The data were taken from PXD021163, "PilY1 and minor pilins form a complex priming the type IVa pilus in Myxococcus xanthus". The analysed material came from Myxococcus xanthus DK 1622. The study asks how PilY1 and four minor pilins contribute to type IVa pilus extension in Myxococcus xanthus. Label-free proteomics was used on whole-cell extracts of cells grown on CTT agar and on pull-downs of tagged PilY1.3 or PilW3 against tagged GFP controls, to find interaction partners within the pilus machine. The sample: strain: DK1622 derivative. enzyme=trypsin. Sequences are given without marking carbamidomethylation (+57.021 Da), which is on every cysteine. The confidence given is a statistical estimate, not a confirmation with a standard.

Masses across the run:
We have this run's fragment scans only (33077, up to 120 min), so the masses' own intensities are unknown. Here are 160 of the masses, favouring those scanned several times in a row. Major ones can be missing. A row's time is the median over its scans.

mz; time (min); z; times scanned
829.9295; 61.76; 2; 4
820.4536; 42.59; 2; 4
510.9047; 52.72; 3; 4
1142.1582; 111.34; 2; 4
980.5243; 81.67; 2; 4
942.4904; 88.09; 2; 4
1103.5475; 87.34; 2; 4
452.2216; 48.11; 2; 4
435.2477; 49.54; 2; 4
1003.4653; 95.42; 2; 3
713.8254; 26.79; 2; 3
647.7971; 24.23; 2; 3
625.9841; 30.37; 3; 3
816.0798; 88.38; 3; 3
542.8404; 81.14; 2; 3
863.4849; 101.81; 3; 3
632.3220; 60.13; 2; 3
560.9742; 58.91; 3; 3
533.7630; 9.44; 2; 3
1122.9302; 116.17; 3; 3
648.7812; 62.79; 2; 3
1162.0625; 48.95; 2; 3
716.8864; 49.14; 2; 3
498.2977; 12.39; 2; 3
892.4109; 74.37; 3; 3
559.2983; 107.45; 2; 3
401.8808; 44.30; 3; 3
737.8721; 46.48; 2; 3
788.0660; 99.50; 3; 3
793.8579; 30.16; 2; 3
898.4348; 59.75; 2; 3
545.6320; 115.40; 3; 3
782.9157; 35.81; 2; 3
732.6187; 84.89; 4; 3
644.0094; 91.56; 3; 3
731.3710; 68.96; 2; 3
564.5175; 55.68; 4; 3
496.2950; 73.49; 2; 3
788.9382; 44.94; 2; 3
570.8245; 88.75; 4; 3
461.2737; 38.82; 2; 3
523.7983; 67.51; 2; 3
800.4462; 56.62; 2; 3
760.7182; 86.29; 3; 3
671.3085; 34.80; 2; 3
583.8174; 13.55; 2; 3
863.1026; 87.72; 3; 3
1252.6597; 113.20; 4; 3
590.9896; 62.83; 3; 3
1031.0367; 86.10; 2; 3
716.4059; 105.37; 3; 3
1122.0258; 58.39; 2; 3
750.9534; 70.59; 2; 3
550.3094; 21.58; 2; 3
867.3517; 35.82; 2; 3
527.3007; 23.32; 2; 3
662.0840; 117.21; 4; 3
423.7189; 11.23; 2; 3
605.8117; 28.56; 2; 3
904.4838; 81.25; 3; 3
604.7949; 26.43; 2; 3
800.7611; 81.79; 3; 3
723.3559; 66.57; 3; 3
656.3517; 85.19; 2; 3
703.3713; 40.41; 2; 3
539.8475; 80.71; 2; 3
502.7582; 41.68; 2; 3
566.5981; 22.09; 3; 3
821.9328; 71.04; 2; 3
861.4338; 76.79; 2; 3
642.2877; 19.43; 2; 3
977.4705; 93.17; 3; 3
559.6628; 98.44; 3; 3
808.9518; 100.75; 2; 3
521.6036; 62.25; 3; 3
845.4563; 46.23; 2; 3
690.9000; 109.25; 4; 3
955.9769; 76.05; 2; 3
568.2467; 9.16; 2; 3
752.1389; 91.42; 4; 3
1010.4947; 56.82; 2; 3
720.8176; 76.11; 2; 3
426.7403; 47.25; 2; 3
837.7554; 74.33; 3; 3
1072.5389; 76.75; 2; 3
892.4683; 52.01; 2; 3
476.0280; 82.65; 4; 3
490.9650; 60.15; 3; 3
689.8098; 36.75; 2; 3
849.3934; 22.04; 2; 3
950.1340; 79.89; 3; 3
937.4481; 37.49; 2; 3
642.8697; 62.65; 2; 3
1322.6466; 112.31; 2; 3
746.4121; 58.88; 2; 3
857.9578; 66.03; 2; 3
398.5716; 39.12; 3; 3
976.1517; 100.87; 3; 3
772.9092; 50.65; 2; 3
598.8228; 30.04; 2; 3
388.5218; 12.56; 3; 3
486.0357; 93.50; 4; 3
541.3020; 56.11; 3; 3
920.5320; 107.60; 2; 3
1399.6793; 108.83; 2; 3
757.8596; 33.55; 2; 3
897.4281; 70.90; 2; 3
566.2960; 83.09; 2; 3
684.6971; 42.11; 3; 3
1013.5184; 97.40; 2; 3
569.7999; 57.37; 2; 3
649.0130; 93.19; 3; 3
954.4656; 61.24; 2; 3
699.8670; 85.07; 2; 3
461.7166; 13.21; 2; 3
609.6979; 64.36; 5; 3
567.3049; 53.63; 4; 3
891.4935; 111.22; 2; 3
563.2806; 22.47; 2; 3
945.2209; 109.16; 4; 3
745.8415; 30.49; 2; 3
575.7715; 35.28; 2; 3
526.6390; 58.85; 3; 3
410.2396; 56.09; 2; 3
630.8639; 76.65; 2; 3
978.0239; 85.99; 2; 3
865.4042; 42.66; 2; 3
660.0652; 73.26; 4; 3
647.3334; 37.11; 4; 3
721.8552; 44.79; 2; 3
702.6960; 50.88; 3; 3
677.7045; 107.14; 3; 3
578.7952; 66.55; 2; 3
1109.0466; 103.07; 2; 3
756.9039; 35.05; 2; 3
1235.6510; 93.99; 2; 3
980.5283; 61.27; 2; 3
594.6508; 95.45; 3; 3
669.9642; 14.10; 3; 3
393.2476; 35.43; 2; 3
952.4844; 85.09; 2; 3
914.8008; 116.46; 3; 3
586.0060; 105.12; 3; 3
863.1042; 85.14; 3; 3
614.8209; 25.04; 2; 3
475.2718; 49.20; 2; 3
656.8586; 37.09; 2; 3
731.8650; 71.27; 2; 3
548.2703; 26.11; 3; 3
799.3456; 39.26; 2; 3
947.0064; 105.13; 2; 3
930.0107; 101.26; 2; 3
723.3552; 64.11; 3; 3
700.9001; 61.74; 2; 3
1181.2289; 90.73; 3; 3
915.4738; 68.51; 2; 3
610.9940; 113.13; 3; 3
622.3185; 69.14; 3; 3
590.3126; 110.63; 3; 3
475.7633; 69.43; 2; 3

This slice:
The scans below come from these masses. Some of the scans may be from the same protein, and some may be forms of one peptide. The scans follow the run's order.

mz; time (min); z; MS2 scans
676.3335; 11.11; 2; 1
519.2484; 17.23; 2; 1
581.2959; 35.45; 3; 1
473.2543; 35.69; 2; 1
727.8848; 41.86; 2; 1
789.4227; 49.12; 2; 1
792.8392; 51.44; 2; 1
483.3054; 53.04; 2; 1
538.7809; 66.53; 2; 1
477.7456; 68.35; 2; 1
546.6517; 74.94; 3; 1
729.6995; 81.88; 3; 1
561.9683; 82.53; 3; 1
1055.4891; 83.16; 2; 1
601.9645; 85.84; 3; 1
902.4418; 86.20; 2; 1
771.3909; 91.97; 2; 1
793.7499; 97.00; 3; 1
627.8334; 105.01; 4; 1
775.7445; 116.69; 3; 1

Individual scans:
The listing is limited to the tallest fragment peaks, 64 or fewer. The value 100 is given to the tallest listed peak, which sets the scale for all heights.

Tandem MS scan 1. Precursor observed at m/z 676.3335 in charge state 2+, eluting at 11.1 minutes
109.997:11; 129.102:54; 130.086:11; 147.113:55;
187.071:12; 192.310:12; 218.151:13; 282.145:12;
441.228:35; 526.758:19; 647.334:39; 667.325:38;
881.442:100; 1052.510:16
Rank 1: EGLGNPHATGEAAK (fairly high)
Source protein: TPR domain protein (MXAN_5766, Q1D0C0)
Interpreted peaks:
147.113 y1 +K
218.151 y2 +A
647.334 y7
881.442 y9 +PH
441.228 y9²⁺
1052.510 y11 +GN
526.758 y11²⁺
187.071 b2 +EG
129.102 y1-H2O
130.086 y1-NH3
282.145 b3-H2O
667.325 precursor-H2O²⁺

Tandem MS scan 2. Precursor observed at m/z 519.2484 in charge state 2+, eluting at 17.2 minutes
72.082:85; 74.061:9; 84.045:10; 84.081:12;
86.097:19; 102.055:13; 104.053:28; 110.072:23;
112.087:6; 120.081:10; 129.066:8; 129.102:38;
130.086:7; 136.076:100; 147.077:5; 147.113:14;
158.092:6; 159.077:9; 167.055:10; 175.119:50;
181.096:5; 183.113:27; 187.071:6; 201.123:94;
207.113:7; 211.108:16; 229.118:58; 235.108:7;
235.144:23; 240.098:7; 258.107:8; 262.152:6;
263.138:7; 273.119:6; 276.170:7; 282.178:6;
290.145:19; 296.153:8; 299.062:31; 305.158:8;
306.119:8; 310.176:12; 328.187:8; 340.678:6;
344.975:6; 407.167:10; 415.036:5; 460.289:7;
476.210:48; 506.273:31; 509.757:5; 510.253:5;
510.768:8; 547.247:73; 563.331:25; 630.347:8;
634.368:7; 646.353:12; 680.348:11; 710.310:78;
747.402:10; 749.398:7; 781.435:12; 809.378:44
Rank 1: EVVYAGEDR (high)
Source protein: 2,3-bisphosphoglycerate-independent phosphoglycerate mutase (gpmI, Q1DCX8)
Interpreted peaks:
175.119 y1 +R
290.145 y2 +D
476.210 y4 +GE
547.247 y5 +A
710.310 y6 +Y
809.378 y7 +V
229.118 b2 +EV
328.187 b3 +V
158.092 y1-NH3
273.119 y2-NH3
211.108 b2-H2O
310.176 b3-H2O
102.055 a1
201.123 a2
129.066 int AG
159.077 int GE-CO
187.071 int GE
207.113 int YA-CO
235.108 int YA
235.144 int VY-CO
240.098 int AGE-H2O
258.107 int AGE
263.138 int VY
72.082 imm(V)
84.045 imm(E-H2O)
112.087 imm(R-NH3)
136.076 imm(Y)

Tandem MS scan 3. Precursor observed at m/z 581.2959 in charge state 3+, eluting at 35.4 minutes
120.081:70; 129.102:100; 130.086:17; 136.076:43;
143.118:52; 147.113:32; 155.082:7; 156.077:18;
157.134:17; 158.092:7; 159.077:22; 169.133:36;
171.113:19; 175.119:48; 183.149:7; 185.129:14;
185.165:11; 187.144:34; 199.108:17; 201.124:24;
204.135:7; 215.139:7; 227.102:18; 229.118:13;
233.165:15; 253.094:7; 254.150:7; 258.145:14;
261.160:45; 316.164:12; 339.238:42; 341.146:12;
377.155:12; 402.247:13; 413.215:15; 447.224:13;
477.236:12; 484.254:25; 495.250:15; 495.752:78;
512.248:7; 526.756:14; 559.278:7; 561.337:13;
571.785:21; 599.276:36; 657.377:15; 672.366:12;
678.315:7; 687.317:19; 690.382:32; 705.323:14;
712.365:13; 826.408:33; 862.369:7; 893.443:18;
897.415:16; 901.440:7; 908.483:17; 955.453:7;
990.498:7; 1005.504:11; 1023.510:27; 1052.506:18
Rank 1: KVFSVEPENLDAHEK (high)
Source protein: TPR domain protein (MXAN_5766, Q1D0C0)
Interpreted peaks:
147.113 y1 +K
413.215 y3 +HE
484.254 y4 +A
599.276 y5 +D
712.365 y6 +L
826.408 y7 +N
955.453 y8 +E
1052.506 y9 +P
526.756 y9²⁺
561.337 b5
690.382 b6 +E
129.102 y1-H2O
130.086 y1-NH3
258.145 y2-H2O
672.366 b6-H2O
341.146 int PEN
120.081 imm(F)

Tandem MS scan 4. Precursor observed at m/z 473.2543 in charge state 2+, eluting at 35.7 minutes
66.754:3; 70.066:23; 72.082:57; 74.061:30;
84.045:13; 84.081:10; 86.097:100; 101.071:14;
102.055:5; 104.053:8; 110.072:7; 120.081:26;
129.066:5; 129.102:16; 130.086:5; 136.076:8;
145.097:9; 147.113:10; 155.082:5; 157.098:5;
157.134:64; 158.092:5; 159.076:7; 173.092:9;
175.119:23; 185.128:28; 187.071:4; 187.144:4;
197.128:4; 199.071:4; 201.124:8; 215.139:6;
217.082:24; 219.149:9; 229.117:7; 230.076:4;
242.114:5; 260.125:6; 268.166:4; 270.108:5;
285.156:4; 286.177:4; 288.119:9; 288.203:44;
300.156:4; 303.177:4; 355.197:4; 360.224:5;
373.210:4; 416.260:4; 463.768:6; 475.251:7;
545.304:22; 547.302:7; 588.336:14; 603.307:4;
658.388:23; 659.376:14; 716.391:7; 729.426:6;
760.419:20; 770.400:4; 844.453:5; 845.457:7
Rank 1: SEALEQLR (high)
Source protein: Uncharacterized protein (HNV28_22295, A0A7Y4IKV3)
Interpreted peaks:
175.119 y1 +R
288.203 y2 +L
416.260 y3 +Q
545.304 y4 +E
658.388 y5 +L
729.426 y6 +A
217.082 b2 +SE
288.119 b3 +A
158.092 y1-NH3
199.071 b2-H2O
270.108 b3-H2O
260.125 a3
84.045 imm(E-H2O)
86.097 imm(L/I)
101.071 imm(Q)
102.055 imm(E)

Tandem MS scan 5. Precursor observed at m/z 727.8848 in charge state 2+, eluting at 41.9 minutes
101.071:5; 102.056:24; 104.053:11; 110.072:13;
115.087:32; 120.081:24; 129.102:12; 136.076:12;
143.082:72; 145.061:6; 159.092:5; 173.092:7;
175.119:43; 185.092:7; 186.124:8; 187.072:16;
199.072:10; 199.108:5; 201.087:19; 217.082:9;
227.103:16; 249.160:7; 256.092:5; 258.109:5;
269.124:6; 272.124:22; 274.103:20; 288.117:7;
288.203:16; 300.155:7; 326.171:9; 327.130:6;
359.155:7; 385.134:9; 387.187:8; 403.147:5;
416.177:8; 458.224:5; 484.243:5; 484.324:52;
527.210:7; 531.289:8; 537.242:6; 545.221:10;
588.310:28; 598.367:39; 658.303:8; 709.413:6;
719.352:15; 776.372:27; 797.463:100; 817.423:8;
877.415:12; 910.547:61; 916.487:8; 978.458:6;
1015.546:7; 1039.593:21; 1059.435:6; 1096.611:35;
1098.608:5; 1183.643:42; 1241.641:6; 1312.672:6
Rank 1: AAESGELAQNPVLR (high)
Source protein: 2,3-bisphosphoglycerate-independent phosphoglycerate mutase (gpmI, Q1DCX8)
Interpreted peaks:
175.119 y1 +R
288.203 y2 +L
484.324 y4 +PV
598.367 y5 +N
797.463 y7 +AQ
910.547 y8 +L
1039.593 y9 +E
1096.611 y10 +G
1183.643 y11 +S
143.082 b2 +AA
272.124 b3 +E
359.155 b4 +S
416.177 b5 +G
545.221 b6 +E
658.303 b7 +L
527.210 b6-H2O
115.087 a2
145.061 int SG
173.092 int AE-CO
187.072 int GE
199.072 int ES-H2O
201.087 int AE
217.082 int ES
256.092 int ESG-H2O
274.103 int ESG
288.117 int AES
300.155 int GEL
387.187 int SGEL
403.147 int ESGE
101.071 imm(Q)
102.056 imm(E)
Likely interfering peptide: LYQEHGEDSFTTGMGGEAVR (3+), giving y5 531.289, y6 588.310, y7 719.352, y8 776.372, y9 877.415, b9 1059.435

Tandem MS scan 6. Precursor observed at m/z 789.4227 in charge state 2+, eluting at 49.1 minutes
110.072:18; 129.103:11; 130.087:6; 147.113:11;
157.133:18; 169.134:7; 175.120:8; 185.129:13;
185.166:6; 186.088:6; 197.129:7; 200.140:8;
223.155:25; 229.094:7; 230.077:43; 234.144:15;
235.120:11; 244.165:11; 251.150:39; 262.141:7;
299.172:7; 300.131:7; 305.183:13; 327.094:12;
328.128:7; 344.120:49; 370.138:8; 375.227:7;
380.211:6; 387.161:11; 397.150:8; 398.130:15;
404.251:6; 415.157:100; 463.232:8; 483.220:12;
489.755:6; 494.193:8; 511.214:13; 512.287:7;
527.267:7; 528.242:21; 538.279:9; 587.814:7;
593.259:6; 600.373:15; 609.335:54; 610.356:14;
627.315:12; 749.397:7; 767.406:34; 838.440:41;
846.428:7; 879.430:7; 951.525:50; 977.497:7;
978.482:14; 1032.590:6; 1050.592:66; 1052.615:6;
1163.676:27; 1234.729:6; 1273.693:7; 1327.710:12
Rank 1: DNNAIVLAGTPHLDK (fairly high)
Source protein: 2,3-bisphosphoglycerate-independent phosphoglycerate mutase (gpmI, Q1DCX8)
Interpreted peaks:
147.113 y1 +K
262.141 y2 +D
375.227 y3 +L
512.287 y4 +H
609.335 y5 +P
767.406 y7 +GT
838.440 y8 +A
951.525 y9 +L
1050.592 y10 +V
1163.676 y11 +I
230.077 b2 +DN
344.120 b3 +N
415.157 b4 +A
528.242 b5 +I
627.315 b6 +V
129.103 y1-H2O
130.087 y1-NH3
749.397 y7-H2O
1032.590 y10-H2O
327.094 b3-NH3
397.150 b4-H2O
398.130 b4-NH3
511.214 b5-NH3
387.161 a4
157.133 int AI-CO
185.129 int AI
186.088 int NA
223.155 int HL-CO
229.094 int NN
235.120 int PH
251.150 int HL
299.172 int NAI
300.131 int NNA
463.232 int PHLD
110.072 imm(H)

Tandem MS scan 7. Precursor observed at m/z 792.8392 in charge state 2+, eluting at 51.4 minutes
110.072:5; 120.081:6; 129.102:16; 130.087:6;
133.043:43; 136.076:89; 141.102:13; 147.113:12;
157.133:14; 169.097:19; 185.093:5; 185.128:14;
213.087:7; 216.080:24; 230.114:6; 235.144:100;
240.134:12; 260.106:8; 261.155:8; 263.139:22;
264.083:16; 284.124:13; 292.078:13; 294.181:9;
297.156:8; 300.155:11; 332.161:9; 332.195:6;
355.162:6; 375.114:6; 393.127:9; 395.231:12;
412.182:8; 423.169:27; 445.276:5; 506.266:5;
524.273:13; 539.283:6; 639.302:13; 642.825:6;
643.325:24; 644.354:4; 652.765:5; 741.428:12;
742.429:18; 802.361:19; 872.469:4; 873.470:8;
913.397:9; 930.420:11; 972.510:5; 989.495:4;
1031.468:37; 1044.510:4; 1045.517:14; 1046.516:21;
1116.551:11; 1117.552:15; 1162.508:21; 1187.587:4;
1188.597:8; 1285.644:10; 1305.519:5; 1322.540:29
Rank 1: YVCMTQYDETFK (high)
Source protein: 2,3-bisphosphoglycerate-independent phosphoglycerate mutase (gpmI, Q1DCX8)
Interpreted peaks:
147.113 y1 +K
294.181 y2 +F
395.231 y3 +T
524.273 y4 +E
639.302 y5 +D
802.361 y6 +Y
930.420 y7 +Q
1031.468 y8 +T
1162.508 y9 +M
1322.540 y10 +C
263.139 b2 +YV
423.169 b3 +C
129.102 y1-H2O
130.087 y1-NH3
506.266 y4-H2O
913.397 y7-NH3
1305.519 y10-NH3
652.765 y10-H2O²⁺
235.144 a2
230.114 int TQ
260.106 int VC
264.083 int CM-CO
292.078 int CM
375.114 int CMT-H2O
393.127 int CMT
120.081 imm(F)
133.043 imm(C(cam))
136.076 imm(Y)
Likely interfering peptide: ALDPAAGDMPAQLANK (2+), giving b2 185.128, y2 261.155, b3 300.155, y3 332.195, y4 445.276, b6 539.283, y7 741.428, y8 872.469, y10 1044.510

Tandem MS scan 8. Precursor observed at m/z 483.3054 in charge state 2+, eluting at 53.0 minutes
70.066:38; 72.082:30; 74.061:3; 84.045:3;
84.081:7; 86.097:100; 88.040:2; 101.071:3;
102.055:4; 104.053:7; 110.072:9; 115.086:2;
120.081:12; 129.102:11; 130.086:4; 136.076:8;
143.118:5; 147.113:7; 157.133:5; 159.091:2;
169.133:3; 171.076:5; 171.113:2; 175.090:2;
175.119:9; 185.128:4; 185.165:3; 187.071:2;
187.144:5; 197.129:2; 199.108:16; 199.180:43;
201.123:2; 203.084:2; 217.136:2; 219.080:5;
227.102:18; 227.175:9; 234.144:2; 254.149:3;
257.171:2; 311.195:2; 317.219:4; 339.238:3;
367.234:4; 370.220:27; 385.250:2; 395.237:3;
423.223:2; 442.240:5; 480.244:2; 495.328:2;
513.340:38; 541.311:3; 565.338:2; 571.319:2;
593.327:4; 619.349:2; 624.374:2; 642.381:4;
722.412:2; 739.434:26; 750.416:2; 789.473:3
Rank 1: LLPEPVGLK (high)
Source protein: tRNA (guanine-N(7)-)-methyltransferase (trmB, Q1D096)
Interpreted peaks:
147.113 y1 +K
317.219 y3 +GL
513.340 y5 +PV
257.171 y5²⁺
642.381 y6 +E
739.434 y7 +P
370.220 y7²⁺
227.175 b2 +LL
129.102 y1-H2O
130.086 y1-NH3
624.374 y6-H2O
722.412 y7-NH3
199.180 a2
143.118 int GL-CO
169.133 int PV-CO
171.113 int GL
197.129 int PV
199.108 int PE-CO
227.102 int PE
254.149 int PVG
367.234 int PVGL
423.223 int PEPV
480.244 int PEPVG
593.327 int PEPVGL
70.066 imm(P)
72.082 imm(V)
84.045 imm(E-H2O)
84.081 imm(K-NH3)
86.097 imm(L/I)
102.055 imm(E)

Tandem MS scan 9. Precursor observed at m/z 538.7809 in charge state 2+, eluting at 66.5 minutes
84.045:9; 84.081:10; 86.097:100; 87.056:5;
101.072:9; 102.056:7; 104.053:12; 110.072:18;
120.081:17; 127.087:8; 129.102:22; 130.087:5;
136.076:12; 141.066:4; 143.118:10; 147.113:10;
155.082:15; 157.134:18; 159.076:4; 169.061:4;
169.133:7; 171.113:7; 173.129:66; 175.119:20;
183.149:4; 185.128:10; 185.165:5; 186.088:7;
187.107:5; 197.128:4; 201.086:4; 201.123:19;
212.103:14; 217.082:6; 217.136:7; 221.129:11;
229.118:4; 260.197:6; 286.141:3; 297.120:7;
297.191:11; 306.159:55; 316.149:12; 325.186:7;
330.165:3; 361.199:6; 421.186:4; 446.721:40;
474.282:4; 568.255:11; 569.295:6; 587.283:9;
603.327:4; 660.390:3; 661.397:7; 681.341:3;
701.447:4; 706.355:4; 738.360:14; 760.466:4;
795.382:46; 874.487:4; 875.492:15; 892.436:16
Rank 1: LAPGGLFDMR (high)
Source protein: tRNA (guanine-N(7)-)-methyltransferase (trmB, Q1D096)
Interpreted peaks:
175.119 y1 +R
306.159 y2 +M
421.186 y3 +D
568.255 y4 +F
681.341 y5 +L
738.360 y6 +G
795.382 y7 +G
892.436 y8 +P
446.721 y8²⁺
185.128 b2 +LA
157.134 a2
127.087 int PG-CO
143.118 int GL-CO
155.082 int PG
171.113 int GL
212.103 int PGG
325.186 int PGGL
587.283 int PGGLFD
86.097 imm(L/I)
104.053 imm(M)
120.081 imm(F)

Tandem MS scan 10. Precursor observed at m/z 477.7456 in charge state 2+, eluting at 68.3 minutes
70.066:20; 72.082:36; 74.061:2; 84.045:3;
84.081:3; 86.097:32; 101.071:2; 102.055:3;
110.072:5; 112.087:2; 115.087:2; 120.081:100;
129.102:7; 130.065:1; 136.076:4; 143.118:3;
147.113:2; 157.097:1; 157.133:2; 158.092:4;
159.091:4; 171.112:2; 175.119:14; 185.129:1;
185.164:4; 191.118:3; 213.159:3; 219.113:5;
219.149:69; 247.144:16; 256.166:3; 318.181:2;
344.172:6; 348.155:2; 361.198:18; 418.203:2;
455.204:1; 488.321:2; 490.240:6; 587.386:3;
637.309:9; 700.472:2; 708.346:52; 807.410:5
Rank 1: FVAFEWR (high)
Source protein: tRNA (guanine-N(7)-)-methyltransferase (trmB, Q1D096)
Interpreted peaks:
175.119 y1 +R
361.198 y2 +W
490.240 y3 +E
637.309 y4 +F
708.346 y5 +A
807.410 y6 +V
247.144 b2 +FV
318.181 b3 +A
158.092 y1-NH3
344.172 y2-NH3
219.149 a2
143.118 int VA-CO
171.112 int VA
191.118 int AF-CO
219.113 int AF
348.155 int AFE
72.082 imm(V)
84.045 imm(E-H2O)
102.055 imm(E)
112.087 imm(R-NH3)
120.081 imm(F)
159.091 imm(W)

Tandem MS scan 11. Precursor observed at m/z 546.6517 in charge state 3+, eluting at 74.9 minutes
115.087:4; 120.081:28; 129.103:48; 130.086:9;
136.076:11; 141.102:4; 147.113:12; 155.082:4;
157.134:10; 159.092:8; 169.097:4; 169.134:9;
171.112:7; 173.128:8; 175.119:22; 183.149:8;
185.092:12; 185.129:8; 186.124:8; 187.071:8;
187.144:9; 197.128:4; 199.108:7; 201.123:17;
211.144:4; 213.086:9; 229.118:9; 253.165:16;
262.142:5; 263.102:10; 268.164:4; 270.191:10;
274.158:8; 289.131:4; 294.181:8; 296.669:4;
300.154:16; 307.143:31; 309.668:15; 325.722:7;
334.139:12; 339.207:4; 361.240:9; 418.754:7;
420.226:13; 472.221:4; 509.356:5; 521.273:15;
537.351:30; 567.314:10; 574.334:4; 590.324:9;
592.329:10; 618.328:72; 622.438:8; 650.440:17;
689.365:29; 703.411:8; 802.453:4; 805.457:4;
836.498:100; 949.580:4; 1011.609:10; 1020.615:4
Rank 1: LRPGILADIAPTLCK (high)
Source protein: 2,3-bisphosphoglycerate-independent phosphoglycerate mutase (gpmI, Q1DCX8)
Interpreted peaks:
147.113 y1 +K
307.143 y2 +C
420.226 y3 +L
521.273 y4 +T
618.328 y5 +P
309.668 y5²⁺
689.365 y6 +A
802.453 y7 +I
270.191 b2 +LR
537.351 b5 +PGI
650.440 b6 +L
325.722 b6²⁺
361.240 b7²⁺ +A
836.498 b8 +D
418.754 b8²⁺
949.580 b9 +I
1020.615 b10 +A
129.103 y1-H2O
130.086 y1-NH3
289.131 y2-H2O
253.165 b2-NH3
175.119 b3-H2O²⁺
509.356 a5
622.438 a6
141.102 int AP-CO
155.082 int PG
157.134 int LA-CO
169.097 int AP
171.112 int GI
185.129 int LA
187.071 int AD
199.108 int PT
201.123 int DI-CO
229.118 int DI
268.164 int PGI
300.154 int LAD
472.221 int PTLC
567.314 int PGILAD

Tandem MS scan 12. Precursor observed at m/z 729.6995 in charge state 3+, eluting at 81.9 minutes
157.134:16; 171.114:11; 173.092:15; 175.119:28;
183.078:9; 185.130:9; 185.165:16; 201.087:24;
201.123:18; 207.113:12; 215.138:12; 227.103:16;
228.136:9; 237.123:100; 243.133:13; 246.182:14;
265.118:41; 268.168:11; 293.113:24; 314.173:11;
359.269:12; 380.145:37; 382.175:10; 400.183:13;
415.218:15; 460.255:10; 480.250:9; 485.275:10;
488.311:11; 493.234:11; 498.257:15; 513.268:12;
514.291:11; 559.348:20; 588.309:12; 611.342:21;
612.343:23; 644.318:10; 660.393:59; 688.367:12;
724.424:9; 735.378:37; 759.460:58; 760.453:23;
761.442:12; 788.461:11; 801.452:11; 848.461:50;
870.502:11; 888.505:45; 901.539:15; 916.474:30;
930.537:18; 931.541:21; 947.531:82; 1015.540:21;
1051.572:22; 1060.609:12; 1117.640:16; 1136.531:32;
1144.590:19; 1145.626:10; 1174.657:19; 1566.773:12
Rank 1: TYDLKPEMSAYEVTAELVK (high)
Source protein: 2,3-bisphosphoglycerate-independent phosphoglycerate mutase (gpmI, Q1DCX8)
Interpreted peaks:
246.182 y2 +VK
359.269 y3 +L
488.311 y4 +E
559.348 y5 +A
660.393 y6 +T
759.460 y7 +V
888.505 y8 +E
1051.572 y9 +Y
1566.773 y14
265.118 b2 +TY
380.145 b3 +D
493.234 b4 +L
1136.531 b10
870.502 y8-H2O
237.123 a2
314.173 int AEL
415.218 int TAEL

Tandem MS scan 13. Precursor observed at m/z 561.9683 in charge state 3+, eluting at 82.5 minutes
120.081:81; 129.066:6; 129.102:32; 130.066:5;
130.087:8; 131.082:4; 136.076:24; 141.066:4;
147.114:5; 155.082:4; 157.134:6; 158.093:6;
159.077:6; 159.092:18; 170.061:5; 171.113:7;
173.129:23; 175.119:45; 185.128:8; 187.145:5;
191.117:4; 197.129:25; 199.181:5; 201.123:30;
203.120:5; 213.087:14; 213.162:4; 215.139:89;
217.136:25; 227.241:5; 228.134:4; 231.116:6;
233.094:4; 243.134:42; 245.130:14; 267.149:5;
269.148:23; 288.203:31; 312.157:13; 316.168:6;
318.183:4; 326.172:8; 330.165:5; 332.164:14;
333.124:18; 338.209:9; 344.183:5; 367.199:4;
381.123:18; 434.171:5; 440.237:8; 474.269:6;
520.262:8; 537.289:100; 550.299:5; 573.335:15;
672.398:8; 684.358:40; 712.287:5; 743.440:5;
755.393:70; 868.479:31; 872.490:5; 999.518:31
Rank 1: EILETVMIAFPGHAR (high)
Source protein: TPR domain protein (MXAN_5766, Q1D0C0)
Interpreted peaks:
175.119 y1 +R
440.237 y4 +GHA
537.289 y5 +P
269.148 y5²⁺
684.358 y6 +F
755.393 y7 +A
868.479 y8 +I
999.518 y9 +M
243.134 b2 +EI
158.093 y1-NH3
520.262 y5-NH3
338.209 b3-H2O
215.139 a2
155.082 int PG
157.134 int IA-CO
173.129 int TV-CO
185.128 int IA
201.123 int TV
203.120 int VM-CO
217.136 int MI-CO
231.116 int VM
245.130 int MI
312.157 int ETV-H2O
316.168 int MIA
326.172 int LET-H2O
330.165 int ETV
332.164 int TVM
344.183 int LET
120.081 imm(F)

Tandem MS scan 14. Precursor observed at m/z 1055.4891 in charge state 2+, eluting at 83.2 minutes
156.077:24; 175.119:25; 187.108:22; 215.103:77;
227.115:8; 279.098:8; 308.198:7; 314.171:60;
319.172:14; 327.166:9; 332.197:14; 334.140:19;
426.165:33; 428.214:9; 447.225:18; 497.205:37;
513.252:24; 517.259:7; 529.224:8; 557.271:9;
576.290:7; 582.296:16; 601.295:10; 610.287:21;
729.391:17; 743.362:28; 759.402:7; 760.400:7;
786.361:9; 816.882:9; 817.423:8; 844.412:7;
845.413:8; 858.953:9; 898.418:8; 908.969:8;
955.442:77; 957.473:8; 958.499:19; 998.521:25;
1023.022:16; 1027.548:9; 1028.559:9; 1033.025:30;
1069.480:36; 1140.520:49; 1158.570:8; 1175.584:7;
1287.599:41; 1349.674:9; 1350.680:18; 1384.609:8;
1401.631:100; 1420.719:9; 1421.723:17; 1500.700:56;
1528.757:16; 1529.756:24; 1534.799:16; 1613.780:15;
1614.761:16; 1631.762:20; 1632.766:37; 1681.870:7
Rank 1: YDFALVNFANPDMVGHSGR (fairly high)
Source protein: 2,3-bisphosphoglycerate-independent phosphoglycerate mutase (gpmI, Q1DCX8)
Interpreted peaks:
175.119 y1 +R
319.172 y3 +SG
513.252 y5 +GH
743.362 y7 +MV
955.442 y9 +PD
1069.480 y10 +N
1140.520 y11 +A
1287.599 y12 +F
1401.631 y13 +N
1500.700 y14 +V
1613.780 y15 +L
279.098 b2 +YD
426.165 b3 +F
497.205 b4 +A
610.287 b5 +L
1384.609 y13-NH3
582.296 a5
332.197 int FAL
334.140 int DFA
447.225 int DFAL

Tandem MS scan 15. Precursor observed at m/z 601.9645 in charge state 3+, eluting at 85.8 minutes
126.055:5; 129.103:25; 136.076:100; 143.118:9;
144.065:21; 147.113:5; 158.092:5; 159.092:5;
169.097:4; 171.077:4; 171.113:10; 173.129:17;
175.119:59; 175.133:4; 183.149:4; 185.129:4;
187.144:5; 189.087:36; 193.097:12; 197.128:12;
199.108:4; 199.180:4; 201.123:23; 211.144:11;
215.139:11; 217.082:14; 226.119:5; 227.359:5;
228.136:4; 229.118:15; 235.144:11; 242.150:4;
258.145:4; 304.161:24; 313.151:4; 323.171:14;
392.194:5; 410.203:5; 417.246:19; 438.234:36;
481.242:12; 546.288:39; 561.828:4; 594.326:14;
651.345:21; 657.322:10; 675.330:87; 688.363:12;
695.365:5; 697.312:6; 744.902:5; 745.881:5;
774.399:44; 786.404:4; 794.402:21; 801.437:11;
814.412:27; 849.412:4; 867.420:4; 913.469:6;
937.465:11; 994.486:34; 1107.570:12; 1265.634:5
Rank 1: DTPPQSALGYVEELER (high)
Source protein: 2,3-bisphosphoglycerate-independent phosphoglycerate mutase (gpmI, Q1DCX8)
Interpreted peaks:
175.119 y1 +R
304.161 y2 +E
417.246 y3 +L
546.288 y4 +E
675.330 y5 +E
774.399 y6 +V
937.465 y7 +Y
994.486 y8 +G
1107.570 y9 +L
1265.634 y11 +SA
745.881 y13²⁺ +PQ
794.402 y14²⁺ +P
217.082 b2 +DT
697.312 b7
867.420 b9 +LG
158.092 y1-NH3
657.322 y5-H2O
849.412 b9-H2O
189.087 a2
143.118 int LG-CO
171.113 int LG
185.129 int AL
199.108 int TP
201.123 int VE-CO
226.119 int PQ
229.118 int VE
242.150 int ALG
313.151 int PQS
323.171 int PPQ
410.203 int PPQS
481.242 int PPQSA
594.326 int PPQSAL
136.076 imm(Y)

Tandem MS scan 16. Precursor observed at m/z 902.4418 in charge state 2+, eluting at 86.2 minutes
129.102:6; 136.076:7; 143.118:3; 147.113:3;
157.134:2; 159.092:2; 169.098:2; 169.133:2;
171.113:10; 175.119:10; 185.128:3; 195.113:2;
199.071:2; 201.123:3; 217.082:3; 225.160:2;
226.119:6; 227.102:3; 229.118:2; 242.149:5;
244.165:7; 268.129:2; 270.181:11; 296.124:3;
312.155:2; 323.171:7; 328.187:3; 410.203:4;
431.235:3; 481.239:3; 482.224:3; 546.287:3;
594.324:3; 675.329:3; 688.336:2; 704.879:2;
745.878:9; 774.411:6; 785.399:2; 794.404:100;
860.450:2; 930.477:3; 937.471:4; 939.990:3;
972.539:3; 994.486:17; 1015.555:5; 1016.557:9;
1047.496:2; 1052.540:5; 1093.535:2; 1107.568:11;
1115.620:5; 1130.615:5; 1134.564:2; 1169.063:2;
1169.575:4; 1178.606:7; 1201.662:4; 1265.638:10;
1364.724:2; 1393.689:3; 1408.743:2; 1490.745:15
The same neutral mass as scan 15, in a different charge state and at about the same time. The peaks in common include that scan's y4, y5, y7, y8, y9, y11, y13²⁺ and y14²⁺.
Rank 1: DTPPQSALGYVEELER (high)
Source protein: 2,3-bisphosphoglycerate-independent phosphoglycerate mutase (gpmI, Q1DCX8)
Interpreted peaks:
175.119 y1 +R
546.287 y4 +ELE
675.329 y5 +E
937.471 y7 +YV
994.486 y8 +G
1107.568 y9 +L
1178.606 y10 +A
1265.638 y11 +S
1393.689 y12 +Q
1490.745 y13 +P
745.878 y13²⁺
794.404 y14²⁺ +P
217.082 b2 +DT
785.399 y14-H2O²⁺
199.071 b2-H2O
296.124 b3-H2O
143.118 int LG-CO
157.134 int AL-CO
171.113 int LG
185.128 int AL
195.113 int PP
201.123 int VE-CO
226.119 int PQ
229.118 int VE
242.149 int ALG
323.171 int PPQ
410.203 int PPQS
481.239 int PPQSA
594.324 int PPQSAL
136.076 imm(Y)

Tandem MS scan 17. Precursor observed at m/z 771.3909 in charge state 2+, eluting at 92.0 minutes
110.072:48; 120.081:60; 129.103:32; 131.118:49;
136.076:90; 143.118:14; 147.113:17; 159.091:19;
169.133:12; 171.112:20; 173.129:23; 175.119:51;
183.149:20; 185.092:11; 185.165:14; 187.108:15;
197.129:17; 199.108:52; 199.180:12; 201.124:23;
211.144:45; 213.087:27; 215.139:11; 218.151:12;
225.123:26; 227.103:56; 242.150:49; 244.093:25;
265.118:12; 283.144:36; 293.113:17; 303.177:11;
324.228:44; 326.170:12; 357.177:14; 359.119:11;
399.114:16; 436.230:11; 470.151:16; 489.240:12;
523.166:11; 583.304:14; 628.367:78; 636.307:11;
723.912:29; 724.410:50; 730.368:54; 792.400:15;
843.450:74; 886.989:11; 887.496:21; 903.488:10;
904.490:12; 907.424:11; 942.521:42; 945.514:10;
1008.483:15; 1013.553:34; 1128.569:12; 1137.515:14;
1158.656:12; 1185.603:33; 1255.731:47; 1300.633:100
Rank 1: IQDGDAVIFFNFR (low); alternatively IQDGDAVLFFNFR (low)
Source protein: 2,3-bisphosphoglycerate-independent phosphoglycerate mutase (gpmI, Q1DCX8)
Interpreted peaks (top candidate):
175.119 y1 +R
436.230 y3 +NF
583.304 y4 +F
730.368 y5 +F
843.450 y6 +I
942.521 y7 +V
1013.553 y8 +A
1185.603 y10 +GD
1300.633 y11 +D
242.150 b2 +IQ
357.177 b3 +D
225.123 b2-NH3
244.093 int GDA
359.119 int DGDA
120.081 imm(F)

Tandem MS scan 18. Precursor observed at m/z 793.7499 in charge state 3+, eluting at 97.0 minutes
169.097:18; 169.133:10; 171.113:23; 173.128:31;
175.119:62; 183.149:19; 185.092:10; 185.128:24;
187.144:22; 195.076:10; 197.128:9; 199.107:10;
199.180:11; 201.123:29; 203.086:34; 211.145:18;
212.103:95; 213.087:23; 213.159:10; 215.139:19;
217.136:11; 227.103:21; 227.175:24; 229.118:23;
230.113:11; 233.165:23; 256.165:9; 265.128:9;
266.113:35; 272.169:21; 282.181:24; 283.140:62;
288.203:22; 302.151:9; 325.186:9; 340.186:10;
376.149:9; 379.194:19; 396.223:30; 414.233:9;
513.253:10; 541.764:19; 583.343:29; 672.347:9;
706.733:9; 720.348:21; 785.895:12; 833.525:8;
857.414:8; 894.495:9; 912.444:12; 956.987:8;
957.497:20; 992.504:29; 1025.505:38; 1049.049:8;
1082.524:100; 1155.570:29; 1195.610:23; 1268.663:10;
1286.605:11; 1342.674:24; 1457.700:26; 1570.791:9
Rank 1: NPALASAALLDFIGPAHSSEELR (high)
Source protein: Uncharacterized protein (MXAN_2452, Q1D9K1)
Interpreted peaks:
175.119 y1 +R
288.203 y2 +L
720.348 y6
857.414 y7 +H
1025.505 y9 +PA
513.253 y9²⁺
1082.524 y10 +G
541.764 y10²⁺
1195.610 y11 +I
1342.674 y12 +F
1457.700 y13 +D
1570.791 y14 +L
785.895 y14²⁺
956.987 y18²⁺
992.504 y19²⁺ +A
1049.049 y20²⁺ +L
212.103 b2 +NP
283.140 b3 +A
396.223 b4 +L
195.076 b2-NH3
265.128 b3-H2O
266.113 b3-NH3
379.194 b4-NH3
169.097 int PA
171.113 int IG
185.128 int AL
199.180 int LL-CO
201.123 int LD-CO
227.175 int LL
229.118 int LD
230.113 int ASA
256.165 int ALA
282.181 int PAL

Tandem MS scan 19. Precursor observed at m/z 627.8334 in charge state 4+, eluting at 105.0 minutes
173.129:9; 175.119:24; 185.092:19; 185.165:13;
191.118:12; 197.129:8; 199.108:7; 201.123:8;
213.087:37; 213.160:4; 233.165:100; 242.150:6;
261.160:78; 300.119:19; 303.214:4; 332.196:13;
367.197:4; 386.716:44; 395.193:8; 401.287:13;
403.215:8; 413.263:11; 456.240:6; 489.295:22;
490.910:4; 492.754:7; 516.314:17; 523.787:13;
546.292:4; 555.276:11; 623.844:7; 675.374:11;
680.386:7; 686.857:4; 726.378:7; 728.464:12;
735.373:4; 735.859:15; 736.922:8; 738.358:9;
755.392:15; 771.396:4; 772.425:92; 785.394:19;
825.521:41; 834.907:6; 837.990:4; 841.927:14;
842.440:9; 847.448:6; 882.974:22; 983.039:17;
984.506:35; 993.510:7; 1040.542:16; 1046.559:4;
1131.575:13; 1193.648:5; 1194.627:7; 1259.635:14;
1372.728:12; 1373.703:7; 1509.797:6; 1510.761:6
Rank 1: IFAPDSLAAIHLQFPDPWWKR (high)
Source protein: tRNA (guanine-N(7)-)-methyltransferase (trmB, Q1D096)
Interpreted peaks:
175.119 y1 +R
303.214 y2 +K
489.295 y3 +W
675.374 y4 +W
772.425 y5 +P
386.716 y5²⁺
984.506 y7 +PD
492.754 y7²⁺
1131.575 y8 +F
1259.635 y9 +Q
1372.728 y10 +L
686.857 y10²⁺
755.392 y11²⁺ +H
847.448 y13²⁺ +AI
882.974 y14²⁺ +A
983.039 y16²⁺ +SL
1040.542 y17²⁺ +D
726.378 y18³⁺ +P
261.160 b2 +IF
332.196 b3 +A
233.165 a2
173.129 int SL-CO
185.092 int PD-CO
201.123 int SL
213.087 int PD
242.150 int LQ
300.119 int PDS
555.276 int PDSLAA
Likely interfering peptide: TPSFIMGVTGHRGEVLPVLDLLR (4+), giving b2 199.108, y3 401.287, y4 516.314, b5 546.292, y6 728.464, y7 825.521

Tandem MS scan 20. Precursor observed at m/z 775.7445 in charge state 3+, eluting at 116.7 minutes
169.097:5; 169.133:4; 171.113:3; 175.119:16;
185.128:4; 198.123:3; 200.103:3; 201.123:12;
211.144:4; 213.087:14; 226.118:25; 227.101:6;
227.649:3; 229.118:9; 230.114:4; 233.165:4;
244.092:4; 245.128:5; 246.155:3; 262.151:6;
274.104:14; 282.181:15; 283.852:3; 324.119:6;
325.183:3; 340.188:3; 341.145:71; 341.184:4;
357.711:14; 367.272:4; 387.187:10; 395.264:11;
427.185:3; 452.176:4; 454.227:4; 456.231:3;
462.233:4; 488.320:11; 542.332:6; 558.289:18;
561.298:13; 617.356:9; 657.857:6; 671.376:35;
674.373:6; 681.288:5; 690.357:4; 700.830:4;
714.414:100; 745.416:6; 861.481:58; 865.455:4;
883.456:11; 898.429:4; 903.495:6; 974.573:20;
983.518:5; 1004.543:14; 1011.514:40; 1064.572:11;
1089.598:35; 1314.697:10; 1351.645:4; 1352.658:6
Rank 1: LPALFEPDQPQDIFPELLSR (high)
Source protein: 2,3-bisphosphoglycerate-independent phosphoglycerate mutase (gpmI, Q1DCX8)
Interpreted peaks:
175.119 y1 +R
262.151 y2 +S
488.320 y4 +LL
617.356 y5 +E
714.414 y6 +P
357.711 y6²⁺
861.481 y7 +F
974.573 y8 +I
1089.598 y9 +D
1314.697 y11 +PQ
657.857 y11²⁺
211.144 b2 +LP
282.181 b3 +A
395.264 b4 +L
542.332 b5 +F
671.376 b6 +E
883.456 b8 +PD
1011.514 b9 +Q
1351.645 b12 +PQD
245.128 y2-NH3
367.272 a4
983.518 a9
169.097 int PA
185.128 int AL
198.123 int QP-CO
201.123 int LS
213.087 int PD
226.118 int QP
227.101 int EP
229.118 int DI
244.092 int DQ
340.188 int PEL
341.145 int PDQ
454.227 int PQDI
558.289 int PALFE
681.288 int PDQPQD
1352.658 b12 iso1

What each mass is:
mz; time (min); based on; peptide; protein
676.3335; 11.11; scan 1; EGLGNPHATGEAAK; TPR domain protein (Q1D0C0)
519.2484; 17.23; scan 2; EVVYAGEDR; gpmI
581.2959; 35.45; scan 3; KVFSVEPENLDAHEK; TPR domain protein (Q1D0C0)
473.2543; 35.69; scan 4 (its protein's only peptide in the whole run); SEALEQLR; Uncharacterized protein (A0A7Y4IKV3) (rests on one peptide)
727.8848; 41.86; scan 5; AAESGELAQNPVLR; gpmI
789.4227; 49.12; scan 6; DNNAIVLAGTPHLDK; gpmI
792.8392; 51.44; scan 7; YVCMTQYDETFK; gpmI
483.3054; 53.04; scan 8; LLPEPVGLK; trmB
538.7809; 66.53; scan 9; LAPGGLFDMR; trmB
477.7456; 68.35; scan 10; FVAFEWR; trmB
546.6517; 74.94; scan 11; LRPGILADIAPTLCK; gpmI
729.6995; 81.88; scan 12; TYDLKPEMSAYEVTAELVK; gpmI
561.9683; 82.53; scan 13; EILETVMIAFPGHAR; TPR domain protein (Q1D0C0)
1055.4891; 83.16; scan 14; YDFALVNFANPDMVGHSGR; gpmI
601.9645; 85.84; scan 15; DTPPQSALGYVEELER; gpmI
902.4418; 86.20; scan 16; DTPPQSALGYVEELER; gpmI
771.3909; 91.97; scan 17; IQDGDAVIFFNFR (I or L uncertain); gpmI
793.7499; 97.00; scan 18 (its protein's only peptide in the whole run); NPALASAALLDFIGPAHSSEELR; Uncharacterized protein (Q1D9K1) (rests on one peptide)
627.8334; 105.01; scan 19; IFAPDSLAAIHLQFPDPWWKR; trmB
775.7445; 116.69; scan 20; LPALFEPDQPQDIFPELLSR; gpmI

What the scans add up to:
- Scans 1, 3 and 13: 3 peptides of TPR domain protein (MXAN_5766, Q1D0C0). These scans cover residues 366-380, 772-786 and 952-965 of its 1060 residues.
- Scans 2, 5, 6, 7, 11, 12, 14, 15, 16, 17 and 20: 10 peptides of 2,3-bisphosphoglycerate-independent phosphoglycerate mutase (gpmI, Q1DCX8). These scans cover residues 22-36, 86-99, 155-170, 250-262, 291-322, 348-356, 367-385, 392-410 and 482-496 of its 513 residues.
- Scans 8, 9, 10 and 19: 4 peptides of tRNA (guanine-N(7)-)-methyltransferase (trmB, Q1D096). These scans cover residues 6-14, 58-64, 97-117 and 137-146 of its 206 residues.